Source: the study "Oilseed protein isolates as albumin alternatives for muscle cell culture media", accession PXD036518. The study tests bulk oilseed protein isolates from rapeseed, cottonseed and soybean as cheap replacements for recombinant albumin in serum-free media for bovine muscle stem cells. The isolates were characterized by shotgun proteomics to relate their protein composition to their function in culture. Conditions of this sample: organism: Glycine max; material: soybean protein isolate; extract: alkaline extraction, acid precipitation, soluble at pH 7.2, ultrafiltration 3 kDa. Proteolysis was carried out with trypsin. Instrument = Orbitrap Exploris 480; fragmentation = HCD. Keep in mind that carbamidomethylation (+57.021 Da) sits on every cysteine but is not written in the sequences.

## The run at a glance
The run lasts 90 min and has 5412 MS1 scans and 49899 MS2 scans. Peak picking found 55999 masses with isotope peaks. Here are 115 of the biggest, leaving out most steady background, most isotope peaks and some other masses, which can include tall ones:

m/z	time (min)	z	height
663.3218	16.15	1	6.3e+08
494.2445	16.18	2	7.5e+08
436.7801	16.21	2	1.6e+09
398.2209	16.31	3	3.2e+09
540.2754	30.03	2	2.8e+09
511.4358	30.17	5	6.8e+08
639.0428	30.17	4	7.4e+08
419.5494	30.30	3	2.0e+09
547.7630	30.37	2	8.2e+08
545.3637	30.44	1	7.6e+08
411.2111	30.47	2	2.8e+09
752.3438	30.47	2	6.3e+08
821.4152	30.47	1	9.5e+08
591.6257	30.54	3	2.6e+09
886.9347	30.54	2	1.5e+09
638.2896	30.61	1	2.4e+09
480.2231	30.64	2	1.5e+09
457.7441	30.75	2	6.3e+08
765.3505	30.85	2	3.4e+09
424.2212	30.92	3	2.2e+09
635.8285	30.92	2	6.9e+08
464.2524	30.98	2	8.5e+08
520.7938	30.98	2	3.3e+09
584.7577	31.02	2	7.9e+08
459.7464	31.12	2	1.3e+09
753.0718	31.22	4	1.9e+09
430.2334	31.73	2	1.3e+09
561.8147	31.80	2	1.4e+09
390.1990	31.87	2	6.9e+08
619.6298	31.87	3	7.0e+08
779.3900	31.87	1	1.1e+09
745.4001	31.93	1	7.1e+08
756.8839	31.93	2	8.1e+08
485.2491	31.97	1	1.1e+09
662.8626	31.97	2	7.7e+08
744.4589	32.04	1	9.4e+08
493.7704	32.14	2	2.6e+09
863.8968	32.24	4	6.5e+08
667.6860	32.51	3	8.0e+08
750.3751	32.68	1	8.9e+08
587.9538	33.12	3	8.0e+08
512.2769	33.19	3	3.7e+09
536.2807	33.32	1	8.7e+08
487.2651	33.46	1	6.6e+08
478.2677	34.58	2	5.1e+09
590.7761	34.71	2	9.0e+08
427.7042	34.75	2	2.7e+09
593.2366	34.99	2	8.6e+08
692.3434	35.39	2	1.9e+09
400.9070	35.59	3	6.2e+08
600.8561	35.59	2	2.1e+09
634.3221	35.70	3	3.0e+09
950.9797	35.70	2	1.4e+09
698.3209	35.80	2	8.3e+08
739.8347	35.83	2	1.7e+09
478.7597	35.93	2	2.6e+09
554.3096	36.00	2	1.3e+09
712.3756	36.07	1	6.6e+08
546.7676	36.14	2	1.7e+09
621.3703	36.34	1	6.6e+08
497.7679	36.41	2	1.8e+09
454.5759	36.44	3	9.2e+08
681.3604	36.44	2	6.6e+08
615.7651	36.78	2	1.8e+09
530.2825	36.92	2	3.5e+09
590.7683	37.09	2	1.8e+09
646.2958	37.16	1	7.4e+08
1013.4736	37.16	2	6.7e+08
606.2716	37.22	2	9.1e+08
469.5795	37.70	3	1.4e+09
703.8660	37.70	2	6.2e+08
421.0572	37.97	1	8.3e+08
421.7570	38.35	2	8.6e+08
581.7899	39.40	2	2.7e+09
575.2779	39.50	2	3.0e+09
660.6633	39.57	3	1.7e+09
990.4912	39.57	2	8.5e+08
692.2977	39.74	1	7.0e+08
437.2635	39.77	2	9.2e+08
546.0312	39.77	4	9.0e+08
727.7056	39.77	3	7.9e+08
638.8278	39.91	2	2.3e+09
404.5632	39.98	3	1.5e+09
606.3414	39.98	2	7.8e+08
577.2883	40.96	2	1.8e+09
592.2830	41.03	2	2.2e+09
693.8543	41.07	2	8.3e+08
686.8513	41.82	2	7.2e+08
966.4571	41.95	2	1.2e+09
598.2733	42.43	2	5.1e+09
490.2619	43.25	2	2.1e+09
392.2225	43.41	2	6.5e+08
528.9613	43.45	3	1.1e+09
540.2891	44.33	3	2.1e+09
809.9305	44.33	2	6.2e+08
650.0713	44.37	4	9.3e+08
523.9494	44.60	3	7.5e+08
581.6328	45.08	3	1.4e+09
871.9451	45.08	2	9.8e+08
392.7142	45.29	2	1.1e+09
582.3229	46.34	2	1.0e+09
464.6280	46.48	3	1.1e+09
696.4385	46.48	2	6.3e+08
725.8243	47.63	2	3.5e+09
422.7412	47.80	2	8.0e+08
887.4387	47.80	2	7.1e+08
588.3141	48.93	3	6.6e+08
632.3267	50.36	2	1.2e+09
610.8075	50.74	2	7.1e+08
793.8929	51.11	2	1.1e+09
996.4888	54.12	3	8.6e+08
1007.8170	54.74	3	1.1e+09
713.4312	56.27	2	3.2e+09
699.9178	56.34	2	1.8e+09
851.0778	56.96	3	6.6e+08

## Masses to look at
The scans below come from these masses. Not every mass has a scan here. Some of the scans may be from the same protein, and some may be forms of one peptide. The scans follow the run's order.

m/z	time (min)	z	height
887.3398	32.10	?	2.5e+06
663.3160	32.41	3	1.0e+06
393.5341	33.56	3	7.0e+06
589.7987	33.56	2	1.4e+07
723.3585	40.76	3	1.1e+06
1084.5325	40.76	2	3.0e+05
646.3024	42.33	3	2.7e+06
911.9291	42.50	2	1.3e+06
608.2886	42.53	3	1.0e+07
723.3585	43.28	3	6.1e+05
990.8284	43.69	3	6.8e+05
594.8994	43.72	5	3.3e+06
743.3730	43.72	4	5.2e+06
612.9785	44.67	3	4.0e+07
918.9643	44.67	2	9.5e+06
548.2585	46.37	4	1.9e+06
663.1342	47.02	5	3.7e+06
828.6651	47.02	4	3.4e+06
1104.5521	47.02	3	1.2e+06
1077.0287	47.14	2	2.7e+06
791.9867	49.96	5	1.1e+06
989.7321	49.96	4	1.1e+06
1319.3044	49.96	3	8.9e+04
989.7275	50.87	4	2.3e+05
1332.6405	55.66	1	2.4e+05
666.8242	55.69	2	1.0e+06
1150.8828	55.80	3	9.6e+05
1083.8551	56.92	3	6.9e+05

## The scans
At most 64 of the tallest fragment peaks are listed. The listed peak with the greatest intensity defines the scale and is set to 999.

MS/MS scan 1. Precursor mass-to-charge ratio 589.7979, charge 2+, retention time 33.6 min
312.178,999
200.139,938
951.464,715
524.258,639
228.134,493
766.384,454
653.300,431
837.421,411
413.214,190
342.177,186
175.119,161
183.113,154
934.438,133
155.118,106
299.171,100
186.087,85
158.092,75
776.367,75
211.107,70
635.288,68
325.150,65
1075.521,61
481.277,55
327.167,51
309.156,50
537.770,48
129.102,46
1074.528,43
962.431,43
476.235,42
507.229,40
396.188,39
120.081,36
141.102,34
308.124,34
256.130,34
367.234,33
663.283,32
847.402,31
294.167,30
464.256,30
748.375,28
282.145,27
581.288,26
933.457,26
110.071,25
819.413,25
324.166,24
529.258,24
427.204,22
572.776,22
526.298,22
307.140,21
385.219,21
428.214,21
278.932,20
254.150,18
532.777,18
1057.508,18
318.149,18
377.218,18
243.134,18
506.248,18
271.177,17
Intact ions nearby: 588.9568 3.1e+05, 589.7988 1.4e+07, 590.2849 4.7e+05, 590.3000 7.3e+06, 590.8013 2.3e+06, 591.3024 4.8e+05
Call: NLNALEPDHR
Assignment confidence: 99%
Protein: Glycinin G4 (GY4, P02858) (or a close relative)
Fragment ions: 312.18 y2, 200.14 a2, 951.46 y8, 524.26 y4, 228.13 b2, 766.38 y6, 653.30 y5, 837.42 y7, 413.21 b4, 342.18 b3, 175.12 y1, 934.44 y8-17, 299.17 int LNA, 186.09 int NA, 158.09 y1-17, 211.11 b2-17, 635.29 y5-18, 325.15 b3-17, 476.24 y8(2+), 507.23 y4-17, 396.19 b4-17, 294.17 y2-18, 748.38 y6-18, 581.29 p-17(2+), 933.46 y8-18, 110.07 immonium H, 819.41 y7-18, 324.17 b3-18, 427.20 y3, 526.30 b5, 385.22 a4, 428.21 int NALE, 532.78 y9(2+), 318.15 y5-18(2+), 243.13 int LE, 506.25 y4-18

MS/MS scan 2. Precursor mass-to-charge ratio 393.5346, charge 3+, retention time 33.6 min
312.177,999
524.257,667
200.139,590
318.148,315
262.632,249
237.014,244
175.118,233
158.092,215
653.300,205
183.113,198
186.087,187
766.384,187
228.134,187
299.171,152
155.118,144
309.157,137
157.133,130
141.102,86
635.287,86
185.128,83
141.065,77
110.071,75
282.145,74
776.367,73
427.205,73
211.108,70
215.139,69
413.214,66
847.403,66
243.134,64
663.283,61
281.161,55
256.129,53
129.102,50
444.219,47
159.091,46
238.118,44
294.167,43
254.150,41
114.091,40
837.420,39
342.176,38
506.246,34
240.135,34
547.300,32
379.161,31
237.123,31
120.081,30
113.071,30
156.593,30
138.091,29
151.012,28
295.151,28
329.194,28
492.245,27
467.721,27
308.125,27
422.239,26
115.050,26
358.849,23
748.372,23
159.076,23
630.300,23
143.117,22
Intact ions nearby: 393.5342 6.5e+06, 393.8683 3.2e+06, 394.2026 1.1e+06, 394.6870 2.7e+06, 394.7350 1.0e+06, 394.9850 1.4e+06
The same neutral mass as scan 1, in a different charge state and at about the same time. Recurring here: that scan's b4, y1, y2, y3, y4, y5, y6 and y7.
Call: NLNALEPDHR
Assignment confidence: 99%
Protein: Glycinin G4 (GY4, P02858) (or a close relative)
Fragment ions: 312.18 y2, 524.26 y4, 200.14 a2, 318.15 y5-18(2+), 262.63 y4(2+), 175.12 y1, 158.09 y1-17, 653.30 y5, 186.09 int NA, 766.38 y6, 228.13 b2, 299.17 int LNA, 157.13 int AL-28, 635.29 y5-18, 185.13 int AL, 110.07 immonium H, 427.21 y3, 211.11 b2-17, 215.14 int LE-28, 413.21 b4, 243.13 int LE, 294.17 y2-18, 837.42 y7, 342.18 b3, 506.25 y4-18, 156.59 y2(2+), 295.15 y2-17, 467.72 y8-17(2+), 748.37 y6-18

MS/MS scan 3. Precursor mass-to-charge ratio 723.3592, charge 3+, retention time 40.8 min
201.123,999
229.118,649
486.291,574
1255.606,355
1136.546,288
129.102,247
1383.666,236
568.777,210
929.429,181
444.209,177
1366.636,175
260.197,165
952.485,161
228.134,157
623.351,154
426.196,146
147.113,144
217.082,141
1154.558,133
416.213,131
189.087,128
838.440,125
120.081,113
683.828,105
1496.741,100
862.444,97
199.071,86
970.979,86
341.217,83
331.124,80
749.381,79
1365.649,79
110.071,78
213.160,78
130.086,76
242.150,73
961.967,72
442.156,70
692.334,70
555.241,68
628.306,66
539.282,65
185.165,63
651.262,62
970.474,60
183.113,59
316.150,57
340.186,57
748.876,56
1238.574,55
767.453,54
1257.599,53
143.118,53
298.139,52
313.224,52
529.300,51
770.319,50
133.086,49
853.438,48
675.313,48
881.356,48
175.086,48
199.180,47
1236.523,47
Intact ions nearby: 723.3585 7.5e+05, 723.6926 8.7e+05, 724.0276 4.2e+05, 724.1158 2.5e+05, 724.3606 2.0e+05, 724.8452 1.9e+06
Call: VESEGGLIQTW(ox)NSQHPELK
Assignment confidence: 90%
Protein: Glycinin G4 (GY4, P02858)
Fragment ions: 201.12 a2, 229.12 b2, 486.29 y4, 1255.61 y10, 1136.55 y9-18, 129.10 y1-18, 1383.67 y11, 568.78 y9-18(2+), 1366.64 y11-17, 260.20 y2, 952.49 y8, 228.13 int GGL, 623.35 y5, 147.11 y1, 217.08 int ES, 1154.56 y9, 189.09 int ES-28, 838.44 y7, 683.83 y11-17(2+), 1496.74 y12, 862.44 y15(2+), 199.07 int ES-18, 970.98 y17(2+) isotope, 341.22 int GGLI, 331.12 int SEGG, 749.38 y12(2+) isotope, 1365.65 y11-18, 110.07 immonium H, 130.09 y1-17, 242.15 int IQ, 961.97 y17-17(2+), 692.33 y11(2+), 628.31 y10(2+), 970.47 y17(2+), 316.15 b3, 340.19 int PEL, 748.88 y12(2+), 1238.57 y10-17, 298.14 b3-18, 853.44 y15-18(2+)

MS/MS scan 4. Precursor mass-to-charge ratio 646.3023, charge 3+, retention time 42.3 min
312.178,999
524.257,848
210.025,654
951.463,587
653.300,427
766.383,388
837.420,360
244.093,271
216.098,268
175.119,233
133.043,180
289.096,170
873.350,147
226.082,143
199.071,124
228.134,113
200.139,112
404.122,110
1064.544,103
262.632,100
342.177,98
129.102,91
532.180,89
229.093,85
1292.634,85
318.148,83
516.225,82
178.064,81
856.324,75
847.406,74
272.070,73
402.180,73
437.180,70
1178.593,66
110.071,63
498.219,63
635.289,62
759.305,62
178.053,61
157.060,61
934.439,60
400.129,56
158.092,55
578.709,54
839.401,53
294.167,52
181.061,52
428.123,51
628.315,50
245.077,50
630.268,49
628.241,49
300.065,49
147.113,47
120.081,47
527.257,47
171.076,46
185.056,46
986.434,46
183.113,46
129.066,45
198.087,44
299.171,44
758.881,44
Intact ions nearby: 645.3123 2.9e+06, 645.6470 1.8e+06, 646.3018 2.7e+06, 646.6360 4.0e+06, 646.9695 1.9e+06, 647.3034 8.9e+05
Against scan 2, the neutral mass is about 758.30 Da heavier. Recurring here: scan 2's y1, y2, y4, y4(2+), y5, y6 and y7. Shifted by that mass: that scan's b2 to 986.43 (b8 here).
Call: NECQLNNLNALEPDHR
Assignment confidence: 99%
Protein: Glycinin G4 (GY4, P02858) (or a close relative)
Fragment ions: 312.18 y2, 524.26 y4, 951.46 y8, 653.30 y5, 766.38 y6, 837.42 y7, 244.09 b2, 216.10 a2, 175.12 y1, 133.04 immonium C(cam), 289.10 int CQ, 873.35 b7, 226.08 b2-18, 228.13 int LN, 200.14 int LN-28, 404.12 b3, 1064.54 y9, 262.63 y4(2+), 342.18 int LNN, 532.18 b4, 229.09 int NN, 1292.63 y11, 318.15 y5-18(2+), 516.23 int CQLN, 856.32 b7-17, 847.41 y14(2+), 402.18 int CQL, 1178.59 y10, 110.07 immonium H, 635.29 y5-18, 759.31 b6, 934.44 y8-17, 158.09 y1-17, 294.17 y2-18, 628.24 b5-17, 986.43 b8, 299.17 int LNA, 758.88 y13-17(2+)

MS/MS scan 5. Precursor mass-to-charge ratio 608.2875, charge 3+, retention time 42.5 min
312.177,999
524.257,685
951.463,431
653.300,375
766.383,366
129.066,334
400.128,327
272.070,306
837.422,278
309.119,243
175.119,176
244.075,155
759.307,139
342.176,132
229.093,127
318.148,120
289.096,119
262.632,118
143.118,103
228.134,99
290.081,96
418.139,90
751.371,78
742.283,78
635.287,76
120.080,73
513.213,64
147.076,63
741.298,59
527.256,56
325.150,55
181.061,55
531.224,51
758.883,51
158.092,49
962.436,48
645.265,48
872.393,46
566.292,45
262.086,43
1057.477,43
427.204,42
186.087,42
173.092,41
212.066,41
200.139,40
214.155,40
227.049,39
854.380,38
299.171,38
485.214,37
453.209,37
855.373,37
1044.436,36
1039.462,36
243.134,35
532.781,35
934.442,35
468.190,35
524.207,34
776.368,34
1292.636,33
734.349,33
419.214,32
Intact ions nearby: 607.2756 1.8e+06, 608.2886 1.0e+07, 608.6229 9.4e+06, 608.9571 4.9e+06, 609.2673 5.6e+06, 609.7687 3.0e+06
Relative to scan 4, the neutral mass is about 114.04 Da lighter. Shared peaks include scan 4's y2, y4, y4(2+), y5, y6, y7, y8 and y11. Moved by the same mass: that scan's b3 to 290.08 (b2 here), b4 to 418.14 (b3 here), b6 to 645.27 (b5 here), b7 to 759.31 (b6 here), b8 to 872.39 (b7 here).
Call: ECQLNNLNALEPDHR
Assignment confidence: 99%
Protein: Glycinin G4 (GY4, P02858) (or a close relative)
Fragment ions: 312.18 y2, 524.26 y4, 951.46 y8, 653.30 y5, 766.38 y6, 400.13 b3-18, 272.07 b2-18, 837.42 y7, 175.12 y1, 759.31 b6, 342.18 int LNN, 229.09 int NN, 318.15 y5-18(2+), 289.10 int CQ, 262.63 y4(2+), 228.13 int LN, 290.08 b2, 418.14 b3, 742.28 b6-17, 635.29 y5-18, 513.21 b4-18, 741.30 b6-18, 531.22 b4, 758.88 y13-17(2+), 158.09 y1-17, 645.27 b5, 872.39 b7, 262.09 a2, 1057.48 b9, 427.20 y3, 186.09 int NA, 200.14 int LN-28, 854.38 b7-18, 299.17 int LNA, 855.37 b7-17, 1039.46 b9-18, 243.13 int LE, 532.78 y9(2+), 934.44 y8-17, 1292.64 y11, 419.21 y7(2+)

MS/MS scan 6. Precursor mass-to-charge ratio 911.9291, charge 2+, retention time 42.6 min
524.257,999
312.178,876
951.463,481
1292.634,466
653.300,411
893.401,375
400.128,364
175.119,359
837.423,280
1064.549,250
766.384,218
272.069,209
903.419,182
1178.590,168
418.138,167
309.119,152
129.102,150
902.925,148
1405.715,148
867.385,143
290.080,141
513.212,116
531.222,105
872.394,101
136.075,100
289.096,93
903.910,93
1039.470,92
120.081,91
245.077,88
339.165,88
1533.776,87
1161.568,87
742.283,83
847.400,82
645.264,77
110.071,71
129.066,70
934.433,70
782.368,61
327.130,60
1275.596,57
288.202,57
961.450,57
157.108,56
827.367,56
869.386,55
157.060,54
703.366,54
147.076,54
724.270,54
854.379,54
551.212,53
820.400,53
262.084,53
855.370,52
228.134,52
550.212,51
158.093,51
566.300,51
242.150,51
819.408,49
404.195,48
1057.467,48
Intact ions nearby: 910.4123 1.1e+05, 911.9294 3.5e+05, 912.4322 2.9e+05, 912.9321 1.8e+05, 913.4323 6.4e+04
The same neutral mass as scan 5, at another charge and at about the same time. Recurring here: scan 5's y1, y2, y4, y5, y6, y7, y8 and y11.
Call: ECQLNNLNALEPDHR
Assignment confidence: 99%
Protein: Glycinin G4 (GY4, P02858) (or a close relative)
Fragment ions: 524.26 y4, 312.18 y2, 951.46 y8, 1292.63 y11, 653.30 y5, 400.13 b3-18, 175.12 y1, 837.42 y7, 1064.55 y9, 766.38 y6, 272.07 b2-18, 903.42 p-17(2+), 1178.59 y10, 418.14 b3, 902.93 p-18(2+), 1405.72 y12, 290.08 b2, 513.21 b4-18, 531.22 b4, 872.39 b7, 289.10 int CQ, 1039.47 b9-18, 1533.78 y13, 1161.57 y10-17, 742.28 b6-17, 847.40 y14(2+), 645.26 b5, 110.07 immonium H, 934.43 y8-17, 1275.60 y11-17, 157.11 y1-18, 703.37 y12(2+), 854.38 b7-18, 820.40 y7-17, 262.08 a2, 855.37 b7-17, 228.13 int LN, 158.09 y1-17, 242.15 int QL, 819.41 y7-18, 1057.47 b9

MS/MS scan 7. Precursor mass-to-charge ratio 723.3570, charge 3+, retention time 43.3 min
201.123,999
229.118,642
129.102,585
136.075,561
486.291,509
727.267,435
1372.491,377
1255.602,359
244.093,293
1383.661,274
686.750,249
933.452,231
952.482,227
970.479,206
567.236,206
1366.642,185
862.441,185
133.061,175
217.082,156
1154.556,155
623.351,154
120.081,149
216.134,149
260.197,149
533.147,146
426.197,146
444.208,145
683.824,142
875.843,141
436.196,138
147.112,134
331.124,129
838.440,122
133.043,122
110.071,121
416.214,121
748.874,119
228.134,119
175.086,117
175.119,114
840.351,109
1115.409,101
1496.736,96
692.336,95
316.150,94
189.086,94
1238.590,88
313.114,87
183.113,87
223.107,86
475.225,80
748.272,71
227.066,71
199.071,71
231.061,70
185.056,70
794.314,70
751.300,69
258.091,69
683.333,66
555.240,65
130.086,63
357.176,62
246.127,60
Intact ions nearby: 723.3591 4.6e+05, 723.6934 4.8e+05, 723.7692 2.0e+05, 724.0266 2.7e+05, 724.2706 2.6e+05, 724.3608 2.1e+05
The same precursor as scan 3, but 3 min later. Recurring here: scan 3's y9, y10, y11, y11(2+), y12, y12(2+), y15(2+) and y17(2+).
Call: VESEGGLIQTW(ox)NSQHPELK
Assignment confidence: 90%
Protein: Glycinin G4 (GY4, P02858)
Fragment ions: 201.12 a2, 229.12 b2, 129.10 y1-18, 486.29 y4, 1255.60 y10, 244.09 int EGG, 1383.66 y11, 952.48 y8, 970.48 y17(2+), 1366.64 y11-17, 862.44 y15(2+), 217.08 int ES, 1154.56 y9, 623.35 y5, 260.20 y2, 683.82 y11-17(2+), 147.11 y1, 331.12 int SEGG, 838.44 y7, 110.07 immonium H, 748.87 y12(2+), 228.13 int GGL, 1496.74 y12, 692.34 y11(2+), 316.15 b3, 189.09 int ES-28, 199.07 int ES-18, 683.33 y11-18(2+), 130.09 y1-17, 357.18 int EGGL

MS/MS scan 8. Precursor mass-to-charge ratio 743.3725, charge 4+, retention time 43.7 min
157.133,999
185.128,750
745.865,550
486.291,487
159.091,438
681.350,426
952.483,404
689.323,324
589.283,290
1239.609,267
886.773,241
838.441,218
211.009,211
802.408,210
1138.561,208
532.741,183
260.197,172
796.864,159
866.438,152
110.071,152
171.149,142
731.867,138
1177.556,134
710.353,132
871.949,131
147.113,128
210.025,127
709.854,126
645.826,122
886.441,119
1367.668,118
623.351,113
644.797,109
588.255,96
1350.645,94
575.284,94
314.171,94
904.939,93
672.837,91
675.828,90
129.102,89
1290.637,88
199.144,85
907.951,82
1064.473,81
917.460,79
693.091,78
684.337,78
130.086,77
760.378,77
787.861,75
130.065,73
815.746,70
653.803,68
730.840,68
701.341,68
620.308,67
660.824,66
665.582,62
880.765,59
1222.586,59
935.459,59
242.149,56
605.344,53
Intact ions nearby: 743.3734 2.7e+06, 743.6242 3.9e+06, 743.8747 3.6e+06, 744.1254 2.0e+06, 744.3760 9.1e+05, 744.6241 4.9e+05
Compared with scan 3, the neutral mass is about 802.41 Da heavier. Recurring here: that scan's y1, y2, y4, y5, y7 and y8.
Call: ALEPDHRVESEGGLIQTWNSQHPELK
Assignment confidence: 99%
Protein: Glycinin G4 (GY4, P02858)
Fragment ions: 157.13 a2, 185.13 b2, 745.87 b14(2+), 486.29 y4, 159.09 immonium W, 952.48 y8, 689.32 b13(2+), 1239.61 y10, 886.77 y23(3+) isotope, 838.44 y7, 802.41 b15(2+), 1138.56 y9, 260.20 y2, 866.44 b16(2+), 110.07 immonium H, 147.11 y1, 886.44 y23(3+), 1367.67 y11, 623.35 y5, 1350.65 y11-17, 314.17 b3, 675.83 y11-17(2+), 129.10 y1-18, 907.95 b17-18(2+), 684.34 y11(2+), 130.09 y1-17, 815.75 y21(3+), 620.31 y10(2+), 1222.59 y10-17, 935.46 y8-17, 242.15 int IQ, 605.34 y5-18

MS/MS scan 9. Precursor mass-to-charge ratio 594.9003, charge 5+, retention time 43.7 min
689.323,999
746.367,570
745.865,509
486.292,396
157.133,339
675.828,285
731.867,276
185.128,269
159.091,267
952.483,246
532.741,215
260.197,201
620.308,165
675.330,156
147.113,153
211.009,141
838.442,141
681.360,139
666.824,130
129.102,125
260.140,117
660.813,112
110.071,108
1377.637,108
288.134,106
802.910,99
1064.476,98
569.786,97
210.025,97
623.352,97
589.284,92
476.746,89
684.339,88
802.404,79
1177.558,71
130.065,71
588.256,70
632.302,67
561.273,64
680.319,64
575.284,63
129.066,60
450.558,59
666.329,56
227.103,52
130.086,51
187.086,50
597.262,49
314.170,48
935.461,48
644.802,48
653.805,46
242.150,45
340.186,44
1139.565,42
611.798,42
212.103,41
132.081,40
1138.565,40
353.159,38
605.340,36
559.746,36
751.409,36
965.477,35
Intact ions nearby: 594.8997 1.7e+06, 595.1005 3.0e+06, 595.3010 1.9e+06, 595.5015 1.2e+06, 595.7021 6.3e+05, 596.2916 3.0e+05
Same neutral mass as scan 8, in a different charge state and at about the same time. Recurring here: scan 8's y2, y4, y5, y7, y8, y9, y10(2+) and y11(2+).
Call: ALEPDHRVESEGGLIQTWNSQHPELK
Assignment confidence: 99%
Protein: Glycinin G4 (GY4, P02858)
Fragment ions: 689.32 b13(2+), 746.37 b14(2+) isotope, 745.87 b14(2+), 486.29 y4, 157.13 a2, 675.83 y11-17(2+), 185.13 b2, 159.09 immonium W, 952.48 y8, 260.20 y2, 620.31 y10(2+), 675.33 y11-18(2+), 147.11 y1, 838.44 y7, 129.10 y1-18, 260.14 int TW-28, 660.81 b12(2+), 110.07 immonium H, 1377.64 b13, 288.13 int TW, 802.91 b15(2+) isotope, 569.79 y9(2+), 623.35 y5, 476.75 y8(2+), 684.34 y11(2+), 802.40 b15(2+), 632.30 b11(2+), 561.27 y9-17(2+), 680.32 b13-18(2+), 227.10 int EP, 130.09 y1-17, 314.17 b3, 935.46 y8-17, 242.15 int IQ, 340.19 int LEP, 1139.57 y9 isotope, 611.80 y10-17(2+), 1138.57 y9, 353.16 int SQH, 605.34 y5-18, 751.41 y6

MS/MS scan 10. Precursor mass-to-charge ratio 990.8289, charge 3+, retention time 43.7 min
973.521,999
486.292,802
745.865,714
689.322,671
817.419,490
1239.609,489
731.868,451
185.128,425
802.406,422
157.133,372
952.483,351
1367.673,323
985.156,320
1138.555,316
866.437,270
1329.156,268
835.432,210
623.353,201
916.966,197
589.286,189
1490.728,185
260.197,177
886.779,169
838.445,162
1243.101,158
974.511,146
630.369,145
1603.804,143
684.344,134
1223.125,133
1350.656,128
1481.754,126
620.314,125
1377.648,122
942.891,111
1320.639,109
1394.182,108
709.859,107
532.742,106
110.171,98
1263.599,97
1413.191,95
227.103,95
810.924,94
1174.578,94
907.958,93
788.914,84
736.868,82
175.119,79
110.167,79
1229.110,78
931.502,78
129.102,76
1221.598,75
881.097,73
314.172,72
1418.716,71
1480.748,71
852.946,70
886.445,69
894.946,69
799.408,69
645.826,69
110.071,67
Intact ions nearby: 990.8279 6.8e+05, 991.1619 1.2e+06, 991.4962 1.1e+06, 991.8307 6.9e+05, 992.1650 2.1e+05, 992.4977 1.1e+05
The same neutral mass as scan 9, at another charge and at about the same time. Shared peaks include scan 9's y2, y4, y5, y7, y8, y9, y10(2+) and y11(2+).
Call: ALEPDHRVESEGGLIQTWNSQHPELK
Assignment confidence: 99%
Protein: Glycinin G4 (GY4, P02858)
Fragment ions: 486.29 y4, 745.87 b14(2+), 689.32 b13(2+), 817.42 y14-17(2+), 1239.61 y10, 731.87 y12-18(2+), 185.13 b2, 802.41 b15(2+), 157.13 a2, 952.48 y8, 1367.67 y11, 985.16 p-17(3+), 1138.56 y9, 866.44 b16(2+), 1329.16 y23(2+), 623.35 y5, 916.97 b17(2+), 1490.73 b14, 260.20 y2, 886.78 y23(3+) isotope, 838.45 y7, 1243.10 b22(2+), 1603.80 b15, 684.34 y11(2+), 1223.13 y21(2+), 1350.66 y11-17, 1481.75 y12 isotope, 620.31 y10(2+), 1377.65 b13, 1320.64 b12, 1263.60 b11, 227.10 int EP, 1174.58 b21(2+), 907.96 b17-18(2+), 788.91 y13-17(2+), 736.87 b14-18(2+), 129.10 y1-18, 1221.60 y10-18, 314.17 b3, 1480.75 y12, 886.45 y23(3+), 110.07 immonium H

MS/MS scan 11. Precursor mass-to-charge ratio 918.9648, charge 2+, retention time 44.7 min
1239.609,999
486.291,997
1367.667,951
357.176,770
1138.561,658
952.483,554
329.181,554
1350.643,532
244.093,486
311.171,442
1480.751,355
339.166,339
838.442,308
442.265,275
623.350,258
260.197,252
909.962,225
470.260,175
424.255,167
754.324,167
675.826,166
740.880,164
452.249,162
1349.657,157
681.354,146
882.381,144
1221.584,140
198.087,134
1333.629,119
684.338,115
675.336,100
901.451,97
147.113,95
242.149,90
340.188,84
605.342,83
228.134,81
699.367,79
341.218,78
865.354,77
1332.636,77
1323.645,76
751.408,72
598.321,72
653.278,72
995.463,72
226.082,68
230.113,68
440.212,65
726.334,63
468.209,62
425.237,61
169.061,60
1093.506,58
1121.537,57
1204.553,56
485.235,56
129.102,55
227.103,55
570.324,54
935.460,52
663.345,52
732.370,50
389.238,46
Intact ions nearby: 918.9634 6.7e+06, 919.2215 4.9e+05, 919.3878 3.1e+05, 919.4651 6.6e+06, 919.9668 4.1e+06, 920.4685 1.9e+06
Compared with scan 8, the neutral mass is about 1133.55 Da lighter. Shared peaks include that scan's y4, y5, y7, y8, y9, y10, y11 and y11(2+).
Call: EGGLIQTWNSQHPELK
Assignment confidence: 99%
Protein: Glycinin G4 (GY4, P02858)
Fragment ions: 1239.61 y10, 486.29 y4, 1367.67 y11, 357.18 b4, 1138.56 y9, 952.48 y8, 329.18 a4, 1350.64 y11-17, 244.09 b3, 1480.75 y12, 339.17 b4-18, 838.44 y7, 442.27 a5, 623.35 y5, 260.20 y2, 909.96 p-18(2+), 470.26 b5, 675.83 y11-17(2+), 740.88 y12(2+), 452.25 b5-18, 1349.66 y11-18, 681.35 b7-18, 1333.63 b12-18, 684.34 y11(2+), 675.34 y11-18(2+), 147.11 y1, 242.15 int IQ, 340.19 int PEL, 605.34 y5-18, 228.13 int GGL, 699.37 b7, 341.22 int GGLI, 751.41 y6, 598.32 b6, 226.08 b3-18, 230.11 int QT, 169.06 b2-18, 1121.54 y9-17, 129.10 y1-18, 227.10 int PE, 570.32 a6, 935.46 y8-17, 732.37 y12-17(2+), 389.24 y3

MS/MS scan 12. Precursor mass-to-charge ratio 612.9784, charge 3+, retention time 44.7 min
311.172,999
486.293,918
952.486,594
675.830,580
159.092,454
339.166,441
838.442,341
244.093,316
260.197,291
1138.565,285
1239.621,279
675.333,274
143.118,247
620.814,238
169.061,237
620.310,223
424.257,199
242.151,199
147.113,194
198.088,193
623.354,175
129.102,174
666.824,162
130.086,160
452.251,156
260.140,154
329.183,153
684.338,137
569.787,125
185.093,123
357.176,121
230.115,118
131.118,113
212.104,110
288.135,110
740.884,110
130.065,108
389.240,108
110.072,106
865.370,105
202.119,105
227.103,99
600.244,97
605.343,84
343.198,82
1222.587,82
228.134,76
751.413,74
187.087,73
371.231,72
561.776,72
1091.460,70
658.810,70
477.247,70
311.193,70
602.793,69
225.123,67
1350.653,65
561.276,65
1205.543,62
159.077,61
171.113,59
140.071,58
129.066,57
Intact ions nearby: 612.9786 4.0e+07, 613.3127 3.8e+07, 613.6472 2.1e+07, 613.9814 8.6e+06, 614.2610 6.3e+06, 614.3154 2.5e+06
Same neutral mass as scan 11, at another charge and at about the same time. Shared peaks include that scan's y5, y6, y7, y8, y9, y10, y11(2+) and y12(2+).
Call: EGGLIQTWNSQHPELK
Assignment confidence: 99%
Protein: Glycinin G4 (GY4, P02858)
Fragment ions: 486.29 y4, 952.49 y8, 675.83 y11-17(2+), 159.09 immonium W, 339.17 b4-18, 838.44 y7, 244.09 b3, 260.20 y2, 1138.57 y9, 1239.62 y10, 675.33 y11-18(2+), 143.12 int GL-28, 620.81 y10(2+) isotope, 169.06 b2-18, 620.31 y10(2+), 242.15 int IQ, 147.11 y1, 623.35 y5, 129.10 y1-18, 130.09 y1-17, 452.25 b5-18, 260.14 int TW-28, 329.18 a4, 684.34 y11(2+), 569.79 y9(2+), 357.18 b4, 230.12 int QT, 212.10 int QT-18, 288.14 int TW, 740.88 y12(2+), 389.24 y3, 110.07 immonium H, 202.12 int QT-28, 227.10 int PE, 605.34 y5-18, 343.20 int IQT, 1222.59 y10-17, 228.13 int GGL, 751.41 y6, 371.23 y3-18, 561.78 y9-17(2+) isotope, 477.25 int HPEL, 1350.65 y11-17, 561.28 y9-17(2+), 159.08 a2, 171.11 int GL

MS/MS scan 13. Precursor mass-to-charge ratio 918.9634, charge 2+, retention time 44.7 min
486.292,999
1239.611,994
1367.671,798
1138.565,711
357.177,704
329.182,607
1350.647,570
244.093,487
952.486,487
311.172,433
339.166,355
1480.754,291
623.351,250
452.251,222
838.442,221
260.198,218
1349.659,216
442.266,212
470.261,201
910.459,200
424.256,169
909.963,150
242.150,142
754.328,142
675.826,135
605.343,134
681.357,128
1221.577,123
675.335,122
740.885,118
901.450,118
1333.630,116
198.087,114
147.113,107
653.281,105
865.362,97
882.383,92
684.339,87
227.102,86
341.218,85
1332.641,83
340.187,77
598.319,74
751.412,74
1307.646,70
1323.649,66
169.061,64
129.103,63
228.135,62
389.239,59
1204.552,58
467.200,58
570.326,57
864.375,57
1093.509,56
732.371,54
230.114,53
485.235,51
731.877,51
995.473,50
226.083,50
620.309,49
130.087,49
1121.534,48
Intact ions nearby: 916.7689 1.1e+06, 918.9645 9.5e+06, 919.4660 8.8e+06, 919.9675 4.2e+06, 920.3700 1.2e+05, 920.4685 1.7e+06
Same neutral mass as scan 12, at another charge and at about the same time. Shared peaks include that scan's y6, y7, y8, y9, y10, y10(2+), y11(2+) and y12(2+).
Call: EGGLIQTWNSQHPELK
Assignment confidence: 99%
Protein: Glycinin G4 (GY4, P02858)
Fragment ions: 486.29 y4, 1239.61 y10, 1367.67 y11, 1138.57 y9, 357.18 b4, 329.18 a4, 1350.65 y11-17, 244.09 b3, 952.49 y8, 339.17 b4-18, 1480.75 y12, 623.35 y5, 452.25 b5-18, 838.44 y7, 260.20 y2, 1349.66 y11-18, 442.27 a5, 470.26 b5, 910.46 p-17(2+), 909.96 p-18(2+), 242.15 int IQ, 675.83 y11-17(2+), 605.34 y5-18, 681.36 b7-18, 675.34 y11-18(2+), 740.89 y12(2+), 1333.63 b12-18, 147.11 y1, 684.34 y11(2+), 227.10 int PE, 341.22 int GGLI, 340.19 int PEL, 598.32 b6, 751.41 y6, 169.06 b2-18, 129.10 y1-18, 228.14 int GGL, 389.24 y3, 467.20 int NSQH, 570.33 a6, 732.37 y12-17(2+), 230.11 int QT, 731.88 y12-18(2+), 226.08 b3-18, 620.31 y10(2+), 130.09 y1-17, 1121.53 y9-17

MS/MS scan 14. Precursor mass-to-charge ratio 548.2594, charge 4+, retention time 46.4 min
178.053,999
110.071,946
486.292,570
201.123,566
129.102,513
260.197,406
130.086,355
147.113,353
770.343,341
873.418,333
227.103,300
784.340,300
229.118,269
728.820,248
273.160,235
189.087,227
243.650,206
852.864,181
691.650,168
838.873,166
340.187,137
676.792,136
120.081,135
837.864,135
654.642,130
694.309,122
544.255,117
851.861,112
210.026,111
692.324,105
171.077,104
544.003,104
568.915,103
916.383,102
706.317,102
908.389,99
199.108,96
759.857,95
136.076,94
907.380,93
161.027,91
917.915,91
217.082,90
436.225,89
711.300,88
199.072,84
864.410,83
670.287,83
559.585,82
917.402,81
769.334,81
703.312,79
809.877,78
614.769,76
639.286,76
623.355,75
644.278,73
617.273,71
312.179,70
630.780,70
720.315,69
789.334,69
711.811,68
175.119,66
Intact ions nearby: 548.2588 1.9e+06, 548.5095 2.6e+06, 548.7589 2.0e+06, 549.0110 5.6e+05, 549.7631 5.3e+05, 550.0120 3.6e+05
Call: no confident match

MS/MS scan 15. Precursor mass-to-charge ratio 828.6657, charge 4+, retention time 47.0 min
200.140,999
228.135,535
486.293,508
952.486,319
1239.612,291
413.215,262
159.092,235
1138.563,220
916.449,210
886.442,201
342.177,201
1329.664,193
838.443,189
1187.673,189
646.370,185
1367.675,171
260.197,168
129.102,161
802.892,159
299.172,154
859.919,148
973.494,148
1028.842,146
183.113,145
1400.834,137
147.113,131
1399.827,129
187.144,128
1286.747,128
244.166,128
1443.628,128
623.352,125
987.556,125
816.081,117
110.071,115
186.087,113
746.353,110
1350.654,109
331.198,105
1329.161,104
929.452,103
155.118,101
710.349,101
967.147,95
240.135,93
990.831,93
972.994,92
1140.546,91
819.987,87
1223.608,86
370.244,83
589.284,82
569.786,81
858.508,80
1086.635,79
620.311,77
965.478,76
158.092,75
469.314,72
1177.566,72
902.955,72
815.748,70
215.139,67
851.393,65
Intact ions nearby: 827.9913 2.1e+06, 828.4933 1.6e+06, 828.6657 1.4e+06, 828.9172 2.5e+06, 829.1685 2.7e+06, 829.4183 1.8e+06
Against scan 9, the neutral mass is about 341.17 Da heavier. Recurring here: that scan's y2, y4, y5, y7, y8, y9, y9(2+) and y10(2+). Moved by the same mass, divided by the ion's charge: scan 9's b11(2+) to 802.89 (b14(2+) here), b14(2+) to 916.45 (b17(2+) here), b15(2+) to 972.99 (b18(2+) here).
Call: NLNALEPDHRVESEGGLIQTWNSQHPELK
Assignment confidence: 99%
Protein: Glycinin G4 (GY4, P02858)
Fragment ions: 200.14 a2, 228.14 b2, 486.29 y4, 952.49 y8, 1239.61 y10, 413.22 b4, 159.09 immonium W, 1138.56 y9, 916.45 b17(2+), 886.44 y23(3+), 342.18 b3, 1329.66 y23(2+) isotope, 838.44 y7, 1367.68 y11, 260.20 y2, 129.10 y1-18, 802.89 b14(2+), 299.17 int LNA, 973.49 b18(2+) isotope, 1028.84 y27(3+), 147.11 y1, 623.35 y5, 816.08 y21(3+) isotope, 110.07 immonium H, 186.09 int NA, 1350.65 y11-17, 1329.16 y23(2+), 929.45 y24(3+), 967.15 y25(3+), 990.83 y26(3+), 972.99 b18(2+), 569.79 y9(2+), 620.31 y10(2+), 158.09 int NA-28, 815.75 y21(3+), 851.39 b16-17(2+)

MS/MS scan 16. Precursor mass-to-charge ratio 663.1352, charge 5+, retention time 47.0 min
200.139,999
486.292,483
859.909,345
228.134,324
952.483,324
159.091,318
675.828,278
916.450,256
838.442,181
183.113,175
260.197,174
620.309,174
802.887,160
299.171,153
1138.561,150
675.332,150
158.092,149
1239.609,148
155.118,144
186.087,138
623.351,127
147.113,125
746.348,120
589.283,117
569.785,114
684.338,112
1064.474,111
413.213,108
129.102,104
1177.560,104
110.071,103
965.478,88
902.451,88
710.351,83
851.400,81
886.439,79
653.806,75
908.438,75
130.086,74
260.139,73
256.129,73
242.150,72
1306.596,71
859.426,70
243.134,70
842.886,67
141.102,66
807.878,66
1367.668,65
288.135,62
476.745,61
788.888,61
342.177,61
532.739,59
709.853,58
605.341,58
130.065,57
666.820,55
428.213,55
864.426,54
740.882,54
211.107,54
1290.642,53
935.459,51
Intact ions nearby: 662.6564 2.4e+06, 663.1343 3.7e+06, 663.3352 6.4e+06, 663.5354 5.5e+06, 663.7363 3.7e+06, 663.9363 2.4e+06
The same neutral mass as scan 15, in a different charge state and at about the same time. Shared peaks include that scan's y7, y8, y9, y9(2+), y10, y10(2+), y11 and y23(3+).
Call: NLNALEPDHRVESEGGLIQTWNSQHPELK
Assignment confidence: 99%
Protein: Glycinin G4 (GY4, P02858)
Fragment ions: 200.14 a2, 486.29 y4, 859.91 b16(2+), 228.13 b2, 952.48 y8, 159.09 immonium W, 675.83 y11-17(2+), 916.45 b17(2+), 838.44 y7, 260.20 y2, 620.31 y10(2+), 802.89 b14(2+), 299.17 int LNA, 1138.56 y9, 675.33 y11-18(2+), 158.09 int NA-28, 1239.61 y10, 186.09 int NA, 623.35 y5, 147.11 y1, 569.79 y9(2+), 684.34 y11(2+), 413.21 b4, 129.10 y1-18, 110.07 immonium H, 851.40 b16-17(2+), 886.44 y23(3+), 130.09 y1-17, 260.14 int TW-28, 242.15 int IQ, 243.13 int LE, 1367.67 y11, 288.14 int TW, 476.75 y8(2+), 342.18 b3, 605.34 y5-18, 428.21 int NALE, 740.88 y12(2+), 211.11 b2-17, 935.46 y8-17

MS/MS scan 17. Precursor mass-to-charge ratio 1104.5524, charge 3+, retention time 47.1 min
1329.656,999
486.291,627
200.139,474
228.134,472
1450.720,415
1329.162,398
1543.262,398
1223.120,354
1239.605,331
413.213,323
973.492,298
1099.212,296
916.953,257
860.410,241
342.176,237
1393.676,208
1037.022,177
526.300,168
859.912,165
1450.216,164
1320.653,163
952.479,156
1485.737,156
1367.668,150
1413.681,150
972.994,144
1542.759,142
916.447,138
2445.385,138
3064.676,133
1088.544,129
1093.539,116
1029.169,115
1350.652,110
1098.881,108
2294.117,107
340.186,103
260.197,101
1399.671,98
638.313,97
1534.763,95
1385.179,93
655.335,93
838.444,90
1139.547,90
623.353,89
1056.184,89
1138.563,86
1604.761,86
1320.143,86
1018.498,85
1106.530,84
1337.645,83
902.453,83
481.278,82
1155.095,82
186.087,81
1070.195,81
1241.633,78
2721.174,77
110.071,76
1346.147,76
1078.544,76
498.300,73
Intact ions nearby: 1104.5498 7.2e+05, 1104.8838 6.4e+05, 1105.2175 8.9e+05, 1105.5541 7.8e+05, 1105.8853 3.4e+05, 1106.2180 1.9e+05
Same neutral mass as scan 15, in a different charge state and at about the same time. Shared peaks include scan 15's y4, y5, y7, y8, y9, y10, y11 and y23(2+).
Call: NLNALEPDHRVESEGGLIQTWNSQHPELK
Assignment confidence: 99%
Protein: Glycinin G4 (GY4, P02858)
Fragment ions: 1329.66 y23(2+) isotope, 486.29 y4, 200.14 a2, 228.13 b2, 1450.72 y25(2+) isotope, 1329.16 y23(2+), 1543.26 y27(2+) isotope, 1223.12 y21(2+), 1239.61 y10, 413.21 b4, 973.49 b18(2+) isotope, 1099.21 p-17(3+) isotope, 916.95 b17(2+) isotope, 860.41 b16(2+) isotope, 342.18 b3, 1393.68 y24(2+), 1037.02 b19(2+), 526.30 b5, 859.91 b16(2+), 1450.22 y25(2+), 1320.65 y23-17(2+), 952.48 y8, 1485.74 y26(2+), 1367.67 y11, 1413.68 b25(2+), 972.99 b18(2+), 1542.76 y27(2+), 916.45 b17(2+), 1350.65 y11-17, 1098.88 p-17(3+), 340.19 int LEP, 260.20 y2, 638.31 b6-17, 1385.18 y24-17(2+), 655.34 b6, 838.44 y7, 623.35 y5, 1138.56 y9, 1604.76 b14, 1320.14 y23-18(2+), 1018.50 y18-17(2+), 186.09 int NA, 1241.63 b11-18, 110.07 immonium H, 1078.54 b20-18(2+), 498.30 a5

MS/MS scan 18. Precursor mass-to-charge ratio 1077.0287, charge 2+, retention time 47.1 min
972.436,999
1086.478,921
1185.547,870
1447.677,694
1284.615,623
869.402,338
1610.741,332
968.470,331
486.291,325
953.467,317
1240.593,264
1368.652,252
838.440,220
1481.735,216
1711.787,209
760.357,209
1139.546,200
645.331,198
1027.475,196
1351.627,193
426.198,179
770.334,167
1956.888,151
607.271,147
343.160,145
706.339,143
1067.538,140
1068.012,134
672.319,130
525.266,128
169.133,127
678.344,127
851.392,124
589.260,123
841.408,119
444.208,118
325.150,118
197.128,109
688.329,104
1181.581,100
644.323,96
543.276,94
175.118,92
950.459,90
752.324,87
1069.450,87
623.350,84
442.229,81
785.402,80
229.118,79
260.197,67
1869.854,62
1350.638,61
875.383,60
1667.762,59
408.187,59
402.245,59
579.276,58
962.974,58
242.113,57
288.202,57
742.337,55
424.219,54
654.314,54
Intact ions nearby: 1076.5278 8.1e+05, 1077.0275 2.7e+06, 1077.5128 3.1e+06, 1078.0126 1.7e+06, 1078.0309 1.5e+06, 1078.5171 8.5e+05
Relative to scan 7, this peptide measures about 15.01 Da lighter. Shared peaks include scan 7's b2, y2, y4, y5 and y7. Shifted by that mass, divided by the ion's charge: scan 7's y9 to 1139.55, y10 to 1240.59, y11 to 1368.65, y12 to 1481.74, y17(2+) to 962.97.
Call: VESEGGLIQTWN(deam)SQHPELK
Assignment confidence: 98%
Protein: Glycinin G4 (GY4, P02858)
Fragment ions: 486.29 y4, 953.47 y8, 1240.59 y10, 1368.65 y11, 838.44 y7, 1481.74 y12, 1139.55 y9, 1351.63 y11-17, 1068.01 p-18(2+), 672.32 b7, 644.32 a7, 623.35 y5, 785.40 b8, 229.12 b2, 260.20 y2, 1350.64 y11-18, 1667.76 b15, 962.97 y17(2+), 654.31 b7-18

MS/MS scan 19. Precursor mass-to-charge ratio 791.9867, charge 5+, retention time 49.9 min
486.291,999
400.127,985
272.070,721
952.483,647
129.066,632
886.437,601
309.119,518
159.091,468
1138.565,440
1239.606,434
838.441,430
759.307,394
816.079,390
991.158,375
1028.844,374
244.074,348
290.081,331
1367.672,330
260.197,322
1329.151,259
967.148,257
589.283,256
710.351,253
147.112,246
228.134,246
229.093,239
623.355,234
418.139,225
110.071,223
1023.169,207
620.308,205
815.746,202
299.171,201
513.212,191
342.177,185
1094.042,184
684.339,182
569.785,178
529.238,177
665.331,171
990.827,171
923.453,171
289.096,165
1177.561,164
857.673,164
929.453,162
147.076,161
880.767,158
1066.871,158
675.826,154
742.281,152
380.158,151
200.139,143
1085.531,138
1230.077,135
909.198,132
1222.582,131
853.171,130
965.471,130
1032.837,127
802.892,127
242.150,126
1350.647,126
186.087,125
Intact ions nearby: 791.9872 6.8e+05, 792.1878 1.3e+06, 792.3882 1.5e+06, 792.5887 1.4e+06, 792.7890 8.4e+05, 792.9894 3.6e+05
Compared with scan 16, the neutral mass is about 644.26 Da heavier. Recurring here: scan 16's y8, y9, y9(2+), y10, y10(2+), y11, y11(2+) and y23(3+).
Call: ECQLNNLNALEPDHRVESEGGLIQTWNSQHPELK
Assignment confidence: 99%
Protein: Glycinin G4 (GY4, P02858)
Fragment ions: 486.29 y4, 400.13 b3-18, 272.07 b2-18, 952.48 y8, 886.44 y23(3+), 159.09 immonium W, 1138.57 y9, 1239.61 y10, 838.44 y7, 759.31 b6, 816.08 y21(3+) isotope, 991.16 y26(3+) isotope, 1028.84 y27(3+), 290.08 b2, 1367.67 y11, 260.20 y2, 1329.15 y23(2+), 967.15 y25(3+), 147.11 y1, 228.13 int LN, 229.09 int NN, 623.36 y5, 418.14 b3, 110.07 immonium H, 620.31 y10(2+), 815.75 y21(3+), 299.17 int LNA, 513.21 b4-18, 342.18 int LNN, 684.34 y11(2+), 569.79 y9(2+), 990.83 y26(3+), 289.10 int CQ, 929.45 y24(3+), 675.83 y11-17(2+), 742.28 b6-17, 200.14 int LN-28, 1222.58 y10-17, 242.15 int QL, 1350.65 y11-17, 186.09 int NA

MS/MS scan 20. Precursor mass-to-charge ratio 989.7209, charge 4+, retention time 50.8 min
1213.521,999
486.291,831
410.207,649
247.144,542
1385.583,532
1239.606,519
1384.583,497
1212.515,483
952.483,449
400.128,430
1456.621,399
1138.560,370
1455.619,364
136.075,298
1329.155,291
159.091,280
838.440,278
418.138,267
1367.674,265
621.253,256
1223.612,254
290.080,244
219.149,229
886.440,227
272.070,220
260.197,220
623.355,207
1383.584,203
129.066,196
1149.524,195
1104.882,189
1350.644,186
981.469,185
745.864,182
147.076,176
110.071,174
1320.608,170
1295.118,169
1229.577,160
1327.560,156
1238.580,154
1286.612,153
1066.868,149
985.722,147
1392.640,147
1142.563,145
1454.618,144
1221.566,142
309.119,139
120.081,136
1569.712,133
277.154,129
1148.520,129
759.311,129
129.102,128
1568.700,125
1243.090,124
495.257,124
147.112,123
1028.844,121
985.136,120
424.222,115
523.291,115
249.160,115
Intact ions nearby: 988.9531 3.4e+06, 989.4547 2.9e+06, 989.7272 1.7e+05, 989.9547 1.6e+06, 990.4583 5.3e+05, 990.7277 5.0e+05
Same neutral mass as scan 19, at another charge. The peaks in common include that scan's y7, y8, y9, y10, y11, y23(2+), y23(3+) and y27(3+).
Call: ECQLNNLNALEPDHRVESEGGLIQTWNSQHPELK
Assignment confidence: 90%
Protein: Glycinin G4 (GY4, P02858)
Fragment ions: 486.29 y4, 1239.61 y10, 952.48 y8, 400.13 b3-18, 1138.56 y9, 1329.16 y23(2+), 159.09 immonium W, 838.44 y7, 418.14 b3, 1367.67 y11, 290.08 b2, 886.44 y23(3+), 272.07 b2-18, 260.20 y2, 623.36 y5, 1350.64 y11-17, 110.07 immonium H, 1295.12 b23(2+), 1229.58 b22-18(2+), 1238.58 b22(2+), 1286.61 b23-17(2+), 1142.56 y30(3+), 759.31 b6, 129.10 y1-18, 147.11 y1, 1028.84 y27(3+)

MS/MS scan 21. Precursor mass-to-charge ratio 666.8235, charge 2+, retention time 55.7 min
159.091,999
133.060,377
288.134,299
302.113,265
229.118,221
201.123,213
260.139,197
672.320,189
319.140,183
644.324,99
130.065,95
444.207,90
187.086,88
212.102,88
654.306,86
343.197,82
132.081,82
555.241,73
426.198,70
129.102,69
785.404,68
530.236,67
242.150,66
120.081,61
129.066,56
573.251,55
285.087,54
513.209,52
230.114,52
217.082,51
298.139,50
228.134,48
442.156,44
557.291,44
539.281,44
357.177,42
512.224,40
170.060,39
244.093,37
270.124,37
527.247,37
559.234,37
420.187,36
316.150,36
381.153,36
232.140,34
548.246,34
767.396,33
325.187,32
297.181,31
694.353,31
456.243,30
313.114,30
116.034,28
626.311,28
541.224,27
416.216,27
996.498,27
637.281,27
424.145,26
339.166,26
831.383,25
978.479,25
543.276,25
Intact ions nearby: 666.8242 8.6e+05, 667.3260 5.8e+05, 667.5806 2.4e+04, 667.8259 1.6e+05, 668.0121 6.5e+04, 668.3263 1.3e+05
Against scan 18, the neutral mass is about 820.41 Da lighter. The peaks in common include that scan's b2, b7 and b8. Shifted by that mass: that scan's y8 to 133.06 (y1 here), y9 to 319.14 (y2 here), y10 to 420.19 (y3 here), y11 to 548.25 (y4 here).
Call: VESEGGLIQTWN
Assignment confidence: 99%
Protein: Glycinin G4 (GY4, P02858)
Fragment ions: 159.09 immonium W, 133.06 y1, 288.13 int TW, 302.11 y2-17, 229.12 b2, 201.12 a2, 260.14 int TW-28, 672.32 b7, 319.14 y2, 644.32 a7, 212.10 int QT-18, 654.31 b7-18, 343.20 int IQT, 785.40 b8, 530.24 y4-18, 242.15 int IQ, 230.11 int QT, 217.08 int ES, 298.14 b3-18, 228.13 int GGL, 357.18 int EGGL, 244.09 int EGG, 270.12 int TW-18, 559.23 b6, 420.19 y3, 316.15 b3, 548.25 y4, 767.40 b8-18, 325.19 int IQT-18, 116.03 y1-17, 541.22 b6-18, 996.50 b10-18

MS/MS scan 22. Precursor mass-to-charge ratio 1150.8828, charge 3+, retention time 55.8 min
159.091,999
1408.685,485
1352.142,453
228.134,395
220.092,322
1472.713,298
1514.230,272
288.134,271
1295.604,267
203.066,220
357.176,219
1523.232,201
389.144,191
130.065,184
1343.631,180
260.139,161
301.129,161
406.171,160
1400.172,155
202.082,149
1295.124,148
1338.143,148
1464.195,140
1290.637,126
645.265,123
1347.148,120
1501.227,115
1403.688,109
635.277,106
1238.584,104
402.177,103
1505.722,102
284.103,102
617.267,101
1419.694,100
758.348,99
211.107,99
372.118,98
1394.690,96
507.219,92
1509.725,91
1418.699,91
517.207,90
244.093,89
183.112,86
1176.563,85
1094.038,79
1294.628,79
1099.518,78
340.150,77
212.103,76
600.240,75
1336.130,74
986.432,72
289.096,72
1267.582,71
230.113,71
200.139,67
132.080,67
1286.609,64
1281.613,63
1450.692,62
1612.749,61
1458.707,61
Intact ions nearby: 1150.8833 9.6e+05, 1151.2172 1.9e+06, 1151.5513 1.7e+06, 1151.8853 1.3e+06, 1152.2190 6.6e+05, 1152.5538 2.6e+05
Call: LNECQLNNLNALEPDHRVESEGGLIQTWNS
Assignment confidence: 99%
Protein: Glycinin G4 (GY4, P02858)
Fragment ions: 159.09 immonium W, 1408.69 b25(2+), 1352.14 b24(2+), 228.13 b2, 220.09 y2, 1472.71 b26(2+), 1514.23 b27-18(2+), 288.13 int TW, 1295.60 b23(2+), 203.07 y2-17, 357.18 b3, 1523.23 b27(2+), 389.14 y3-17, 1343.63 b24-17(2+), 260.14 int TW-28, 301.13 int WN, 406.17 y3, 1400.17 b25-17(2+), 202.08 y2-18, 1338.14 y24-18(2+), 1464.20 b26-17(2+), 645.27 b5, 1347.15 y24(2+), 1403.69 y25(2+), 635.28 y5, 1238.58 b21(2+), 402.18 int CQL, 617.27 y5-18, 758.35 b6, 211.11 b2-17, 1394.69 y25-18(2+), 507.22 y4, 517.21 b4, 244.09 int NE, 1176.56 y21(2+), 1099.52 b9, 340.15 b3-17, 212.10 int QT-18, 986.43 b8, 289.10 int CQ, 1267.58 b11-17, 230.11 int QT, 200.14 a2, 1281.61 y23-17(2+), 1458.71 y26-18(2+)

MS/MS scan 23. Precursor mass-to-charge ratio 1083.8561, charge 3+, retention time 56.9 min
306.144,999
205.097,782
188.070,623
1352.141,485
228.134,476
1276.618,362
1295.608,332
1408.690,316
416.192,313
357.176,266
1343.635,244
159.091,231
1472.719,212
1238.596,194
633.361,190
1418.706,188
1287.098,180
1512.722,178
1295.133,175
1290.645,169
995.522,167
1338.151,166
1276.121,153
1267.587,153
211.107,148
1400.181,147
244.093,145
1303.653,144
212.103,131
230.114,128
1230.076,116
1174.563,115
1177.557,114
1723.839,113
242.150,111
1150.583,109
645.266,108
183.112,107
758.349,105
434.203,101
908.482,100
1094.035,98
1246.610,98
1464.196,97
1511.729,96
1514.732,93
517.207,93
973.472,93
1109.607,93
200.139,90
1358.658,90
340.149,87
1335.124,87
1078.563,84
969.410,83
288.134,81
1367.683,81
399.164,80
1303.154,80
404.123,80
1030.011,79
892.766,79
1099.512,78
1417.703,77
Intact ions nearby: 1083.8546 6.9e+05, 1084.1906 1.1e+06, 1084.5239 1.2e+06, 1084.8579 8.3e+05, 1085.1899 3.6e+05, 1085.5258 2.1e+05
Relative to scan 22, this peptide measures about 201.08 Da lighter. Shared peaks include that scan's b4, b5, b6, b9, b23(2+), b24(2+), b25(2+) and b26(2+). Moved by the same mass, divided by the ion's charge: that scan's y3 to 205.10 (y1 here), y4 to 306.14 (y2 here), y5 to 434.20 (y3 here), y24(2+) to 1246.61 (y22(2+) here), y25(2+) to 1303.15 (y23(2+) here).
Call: LNECQLNNLNALEPDHRVESEGGLIQTW
Assignment confidence: 90%
Protein: Glycinin G4 (GY4, P02858)
Fragment ions: 306.14 y2, 205.10 y1, 1352.14 b24(2+), 228.13 b2, 1295.61 b23(2+), 1408.69 b25(2+), 416.19 y3-18, 357.18 b3, 1343.64 b24-17(2+), 159.09 immonium W, 1472.72 b26(2+), 1287.10 b23-17(2+), 211.11 b2-17, 1400.18 b25-17(2+), 244.09 int NE, 1303.65 y23(2+) isotope, 212.10 int QT-18, 230.11 int QT, 1230.08 b21-17(2+), 1723.84 y15, 242.15 int QL, 645.27 b5, 758.35 b6, 434.20 y3, 1246.61 y22(2+), 1464.20 b26-17(2+), 1511.73 y26(2+), 1514.73 b27-17(2+), 517.21 b4, 200.14 a2, 1358.66 y24-17(2+), 340.15 b3-17, 969.41 b8-17, 288.13 y2-18, 1303.15 y23(2+), 404.12 int NEC, 1099.51 b9

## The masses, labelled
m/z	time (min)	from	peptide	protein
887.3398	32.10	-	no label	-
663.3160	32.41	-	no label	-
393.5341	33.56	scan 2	NLNALEPDHR	GY4 (or a close relative)
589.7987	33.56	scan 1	NLNALEPDHR	GY4 (or a close relative)
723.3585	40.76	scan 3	VESEGGLIQTW(ox)NSQHPELK	GY4
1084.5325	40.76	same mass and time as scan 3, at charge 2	VESEGGLIQTW(ox)NSQHPELK	GY4
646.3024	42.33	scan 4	NECQLNNLNALEPDHR	GY4 (or a close relative)
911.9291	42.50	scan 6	ECQLNNLNALEPDHR	GY4 (or a close relative)
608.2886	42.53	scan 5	ECQLNNLNALEPDHR	GY4 (or a close relative)
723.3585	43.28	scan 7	VESEGGLIQTW(ox)NSQHPELK	GY4
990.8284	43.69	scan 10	ALEPDHRVESEGGLIQTWNSQHPELK	GY4
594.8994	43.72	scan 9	ALEPDHRVESEGGLIQTWNSQHPELK	GY4
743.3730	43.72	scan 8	ALEPDHRVESEGGLIQTWNSQHPELK	GY4
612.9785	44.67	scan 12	EGGLIQTWNSQHPELK	GY4
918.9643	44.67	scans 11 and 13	EGGLIQTWNSQHPELK	GY4
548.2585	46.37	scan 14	no label	-
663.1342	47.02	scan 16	NLNALEPDHRVESEGGLIQTWNSQHPELK	GY4
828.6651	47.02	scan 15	NLNALEPDHRVESEGGLIQTWNSQHPELK	GY4
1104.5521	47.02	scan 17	NLNALEPDHRVESEGGLIQTWNSQHPELK	GY4
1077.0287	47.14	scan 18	VESEGGLIQTWN(deam)SQHPELK	GY4
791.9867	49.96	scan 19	ECQLNNLNALEPDHRVESEGGLIQTWNSQHPELK	GY4
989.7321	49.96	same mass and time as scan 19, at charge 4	ECQLNNLNALEPDHRVESEGGLIQTWNSQHPELK	GY4
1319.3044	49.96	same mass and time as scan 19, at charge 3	ECQLNNLNALEPDHRVESEGGLIQTWNSQHPELK	GY4
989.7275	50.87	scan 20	ECQLNNLNALEPDHRVESEGGLIQTWNSQHPELK	GY4
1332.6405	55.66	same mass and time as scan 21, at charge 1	VESEGGLIQTWN	GY4
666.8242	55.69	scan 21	VESEGGLIQTWN	GY4
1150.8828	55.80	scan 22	LNECQLNNLNALEPDHRVESEGGLIQTWNS	GY4
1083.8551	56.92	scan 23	LNECQLNNLNALEPDHRVESEGGLIQTW	GY4

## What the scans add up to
- Scans 1, 2, 3, 4, 5, 6, 7, 8, 9, 10, 11, 12, 13, 15, 16, 17, 18, 19, 20, 21, 22 and 23: 11 peptides of Glycinin G4 (GY4, P02858). These scans cover residues 29-64 of its 563 residues. 3 of the peptides could also come from a close relative.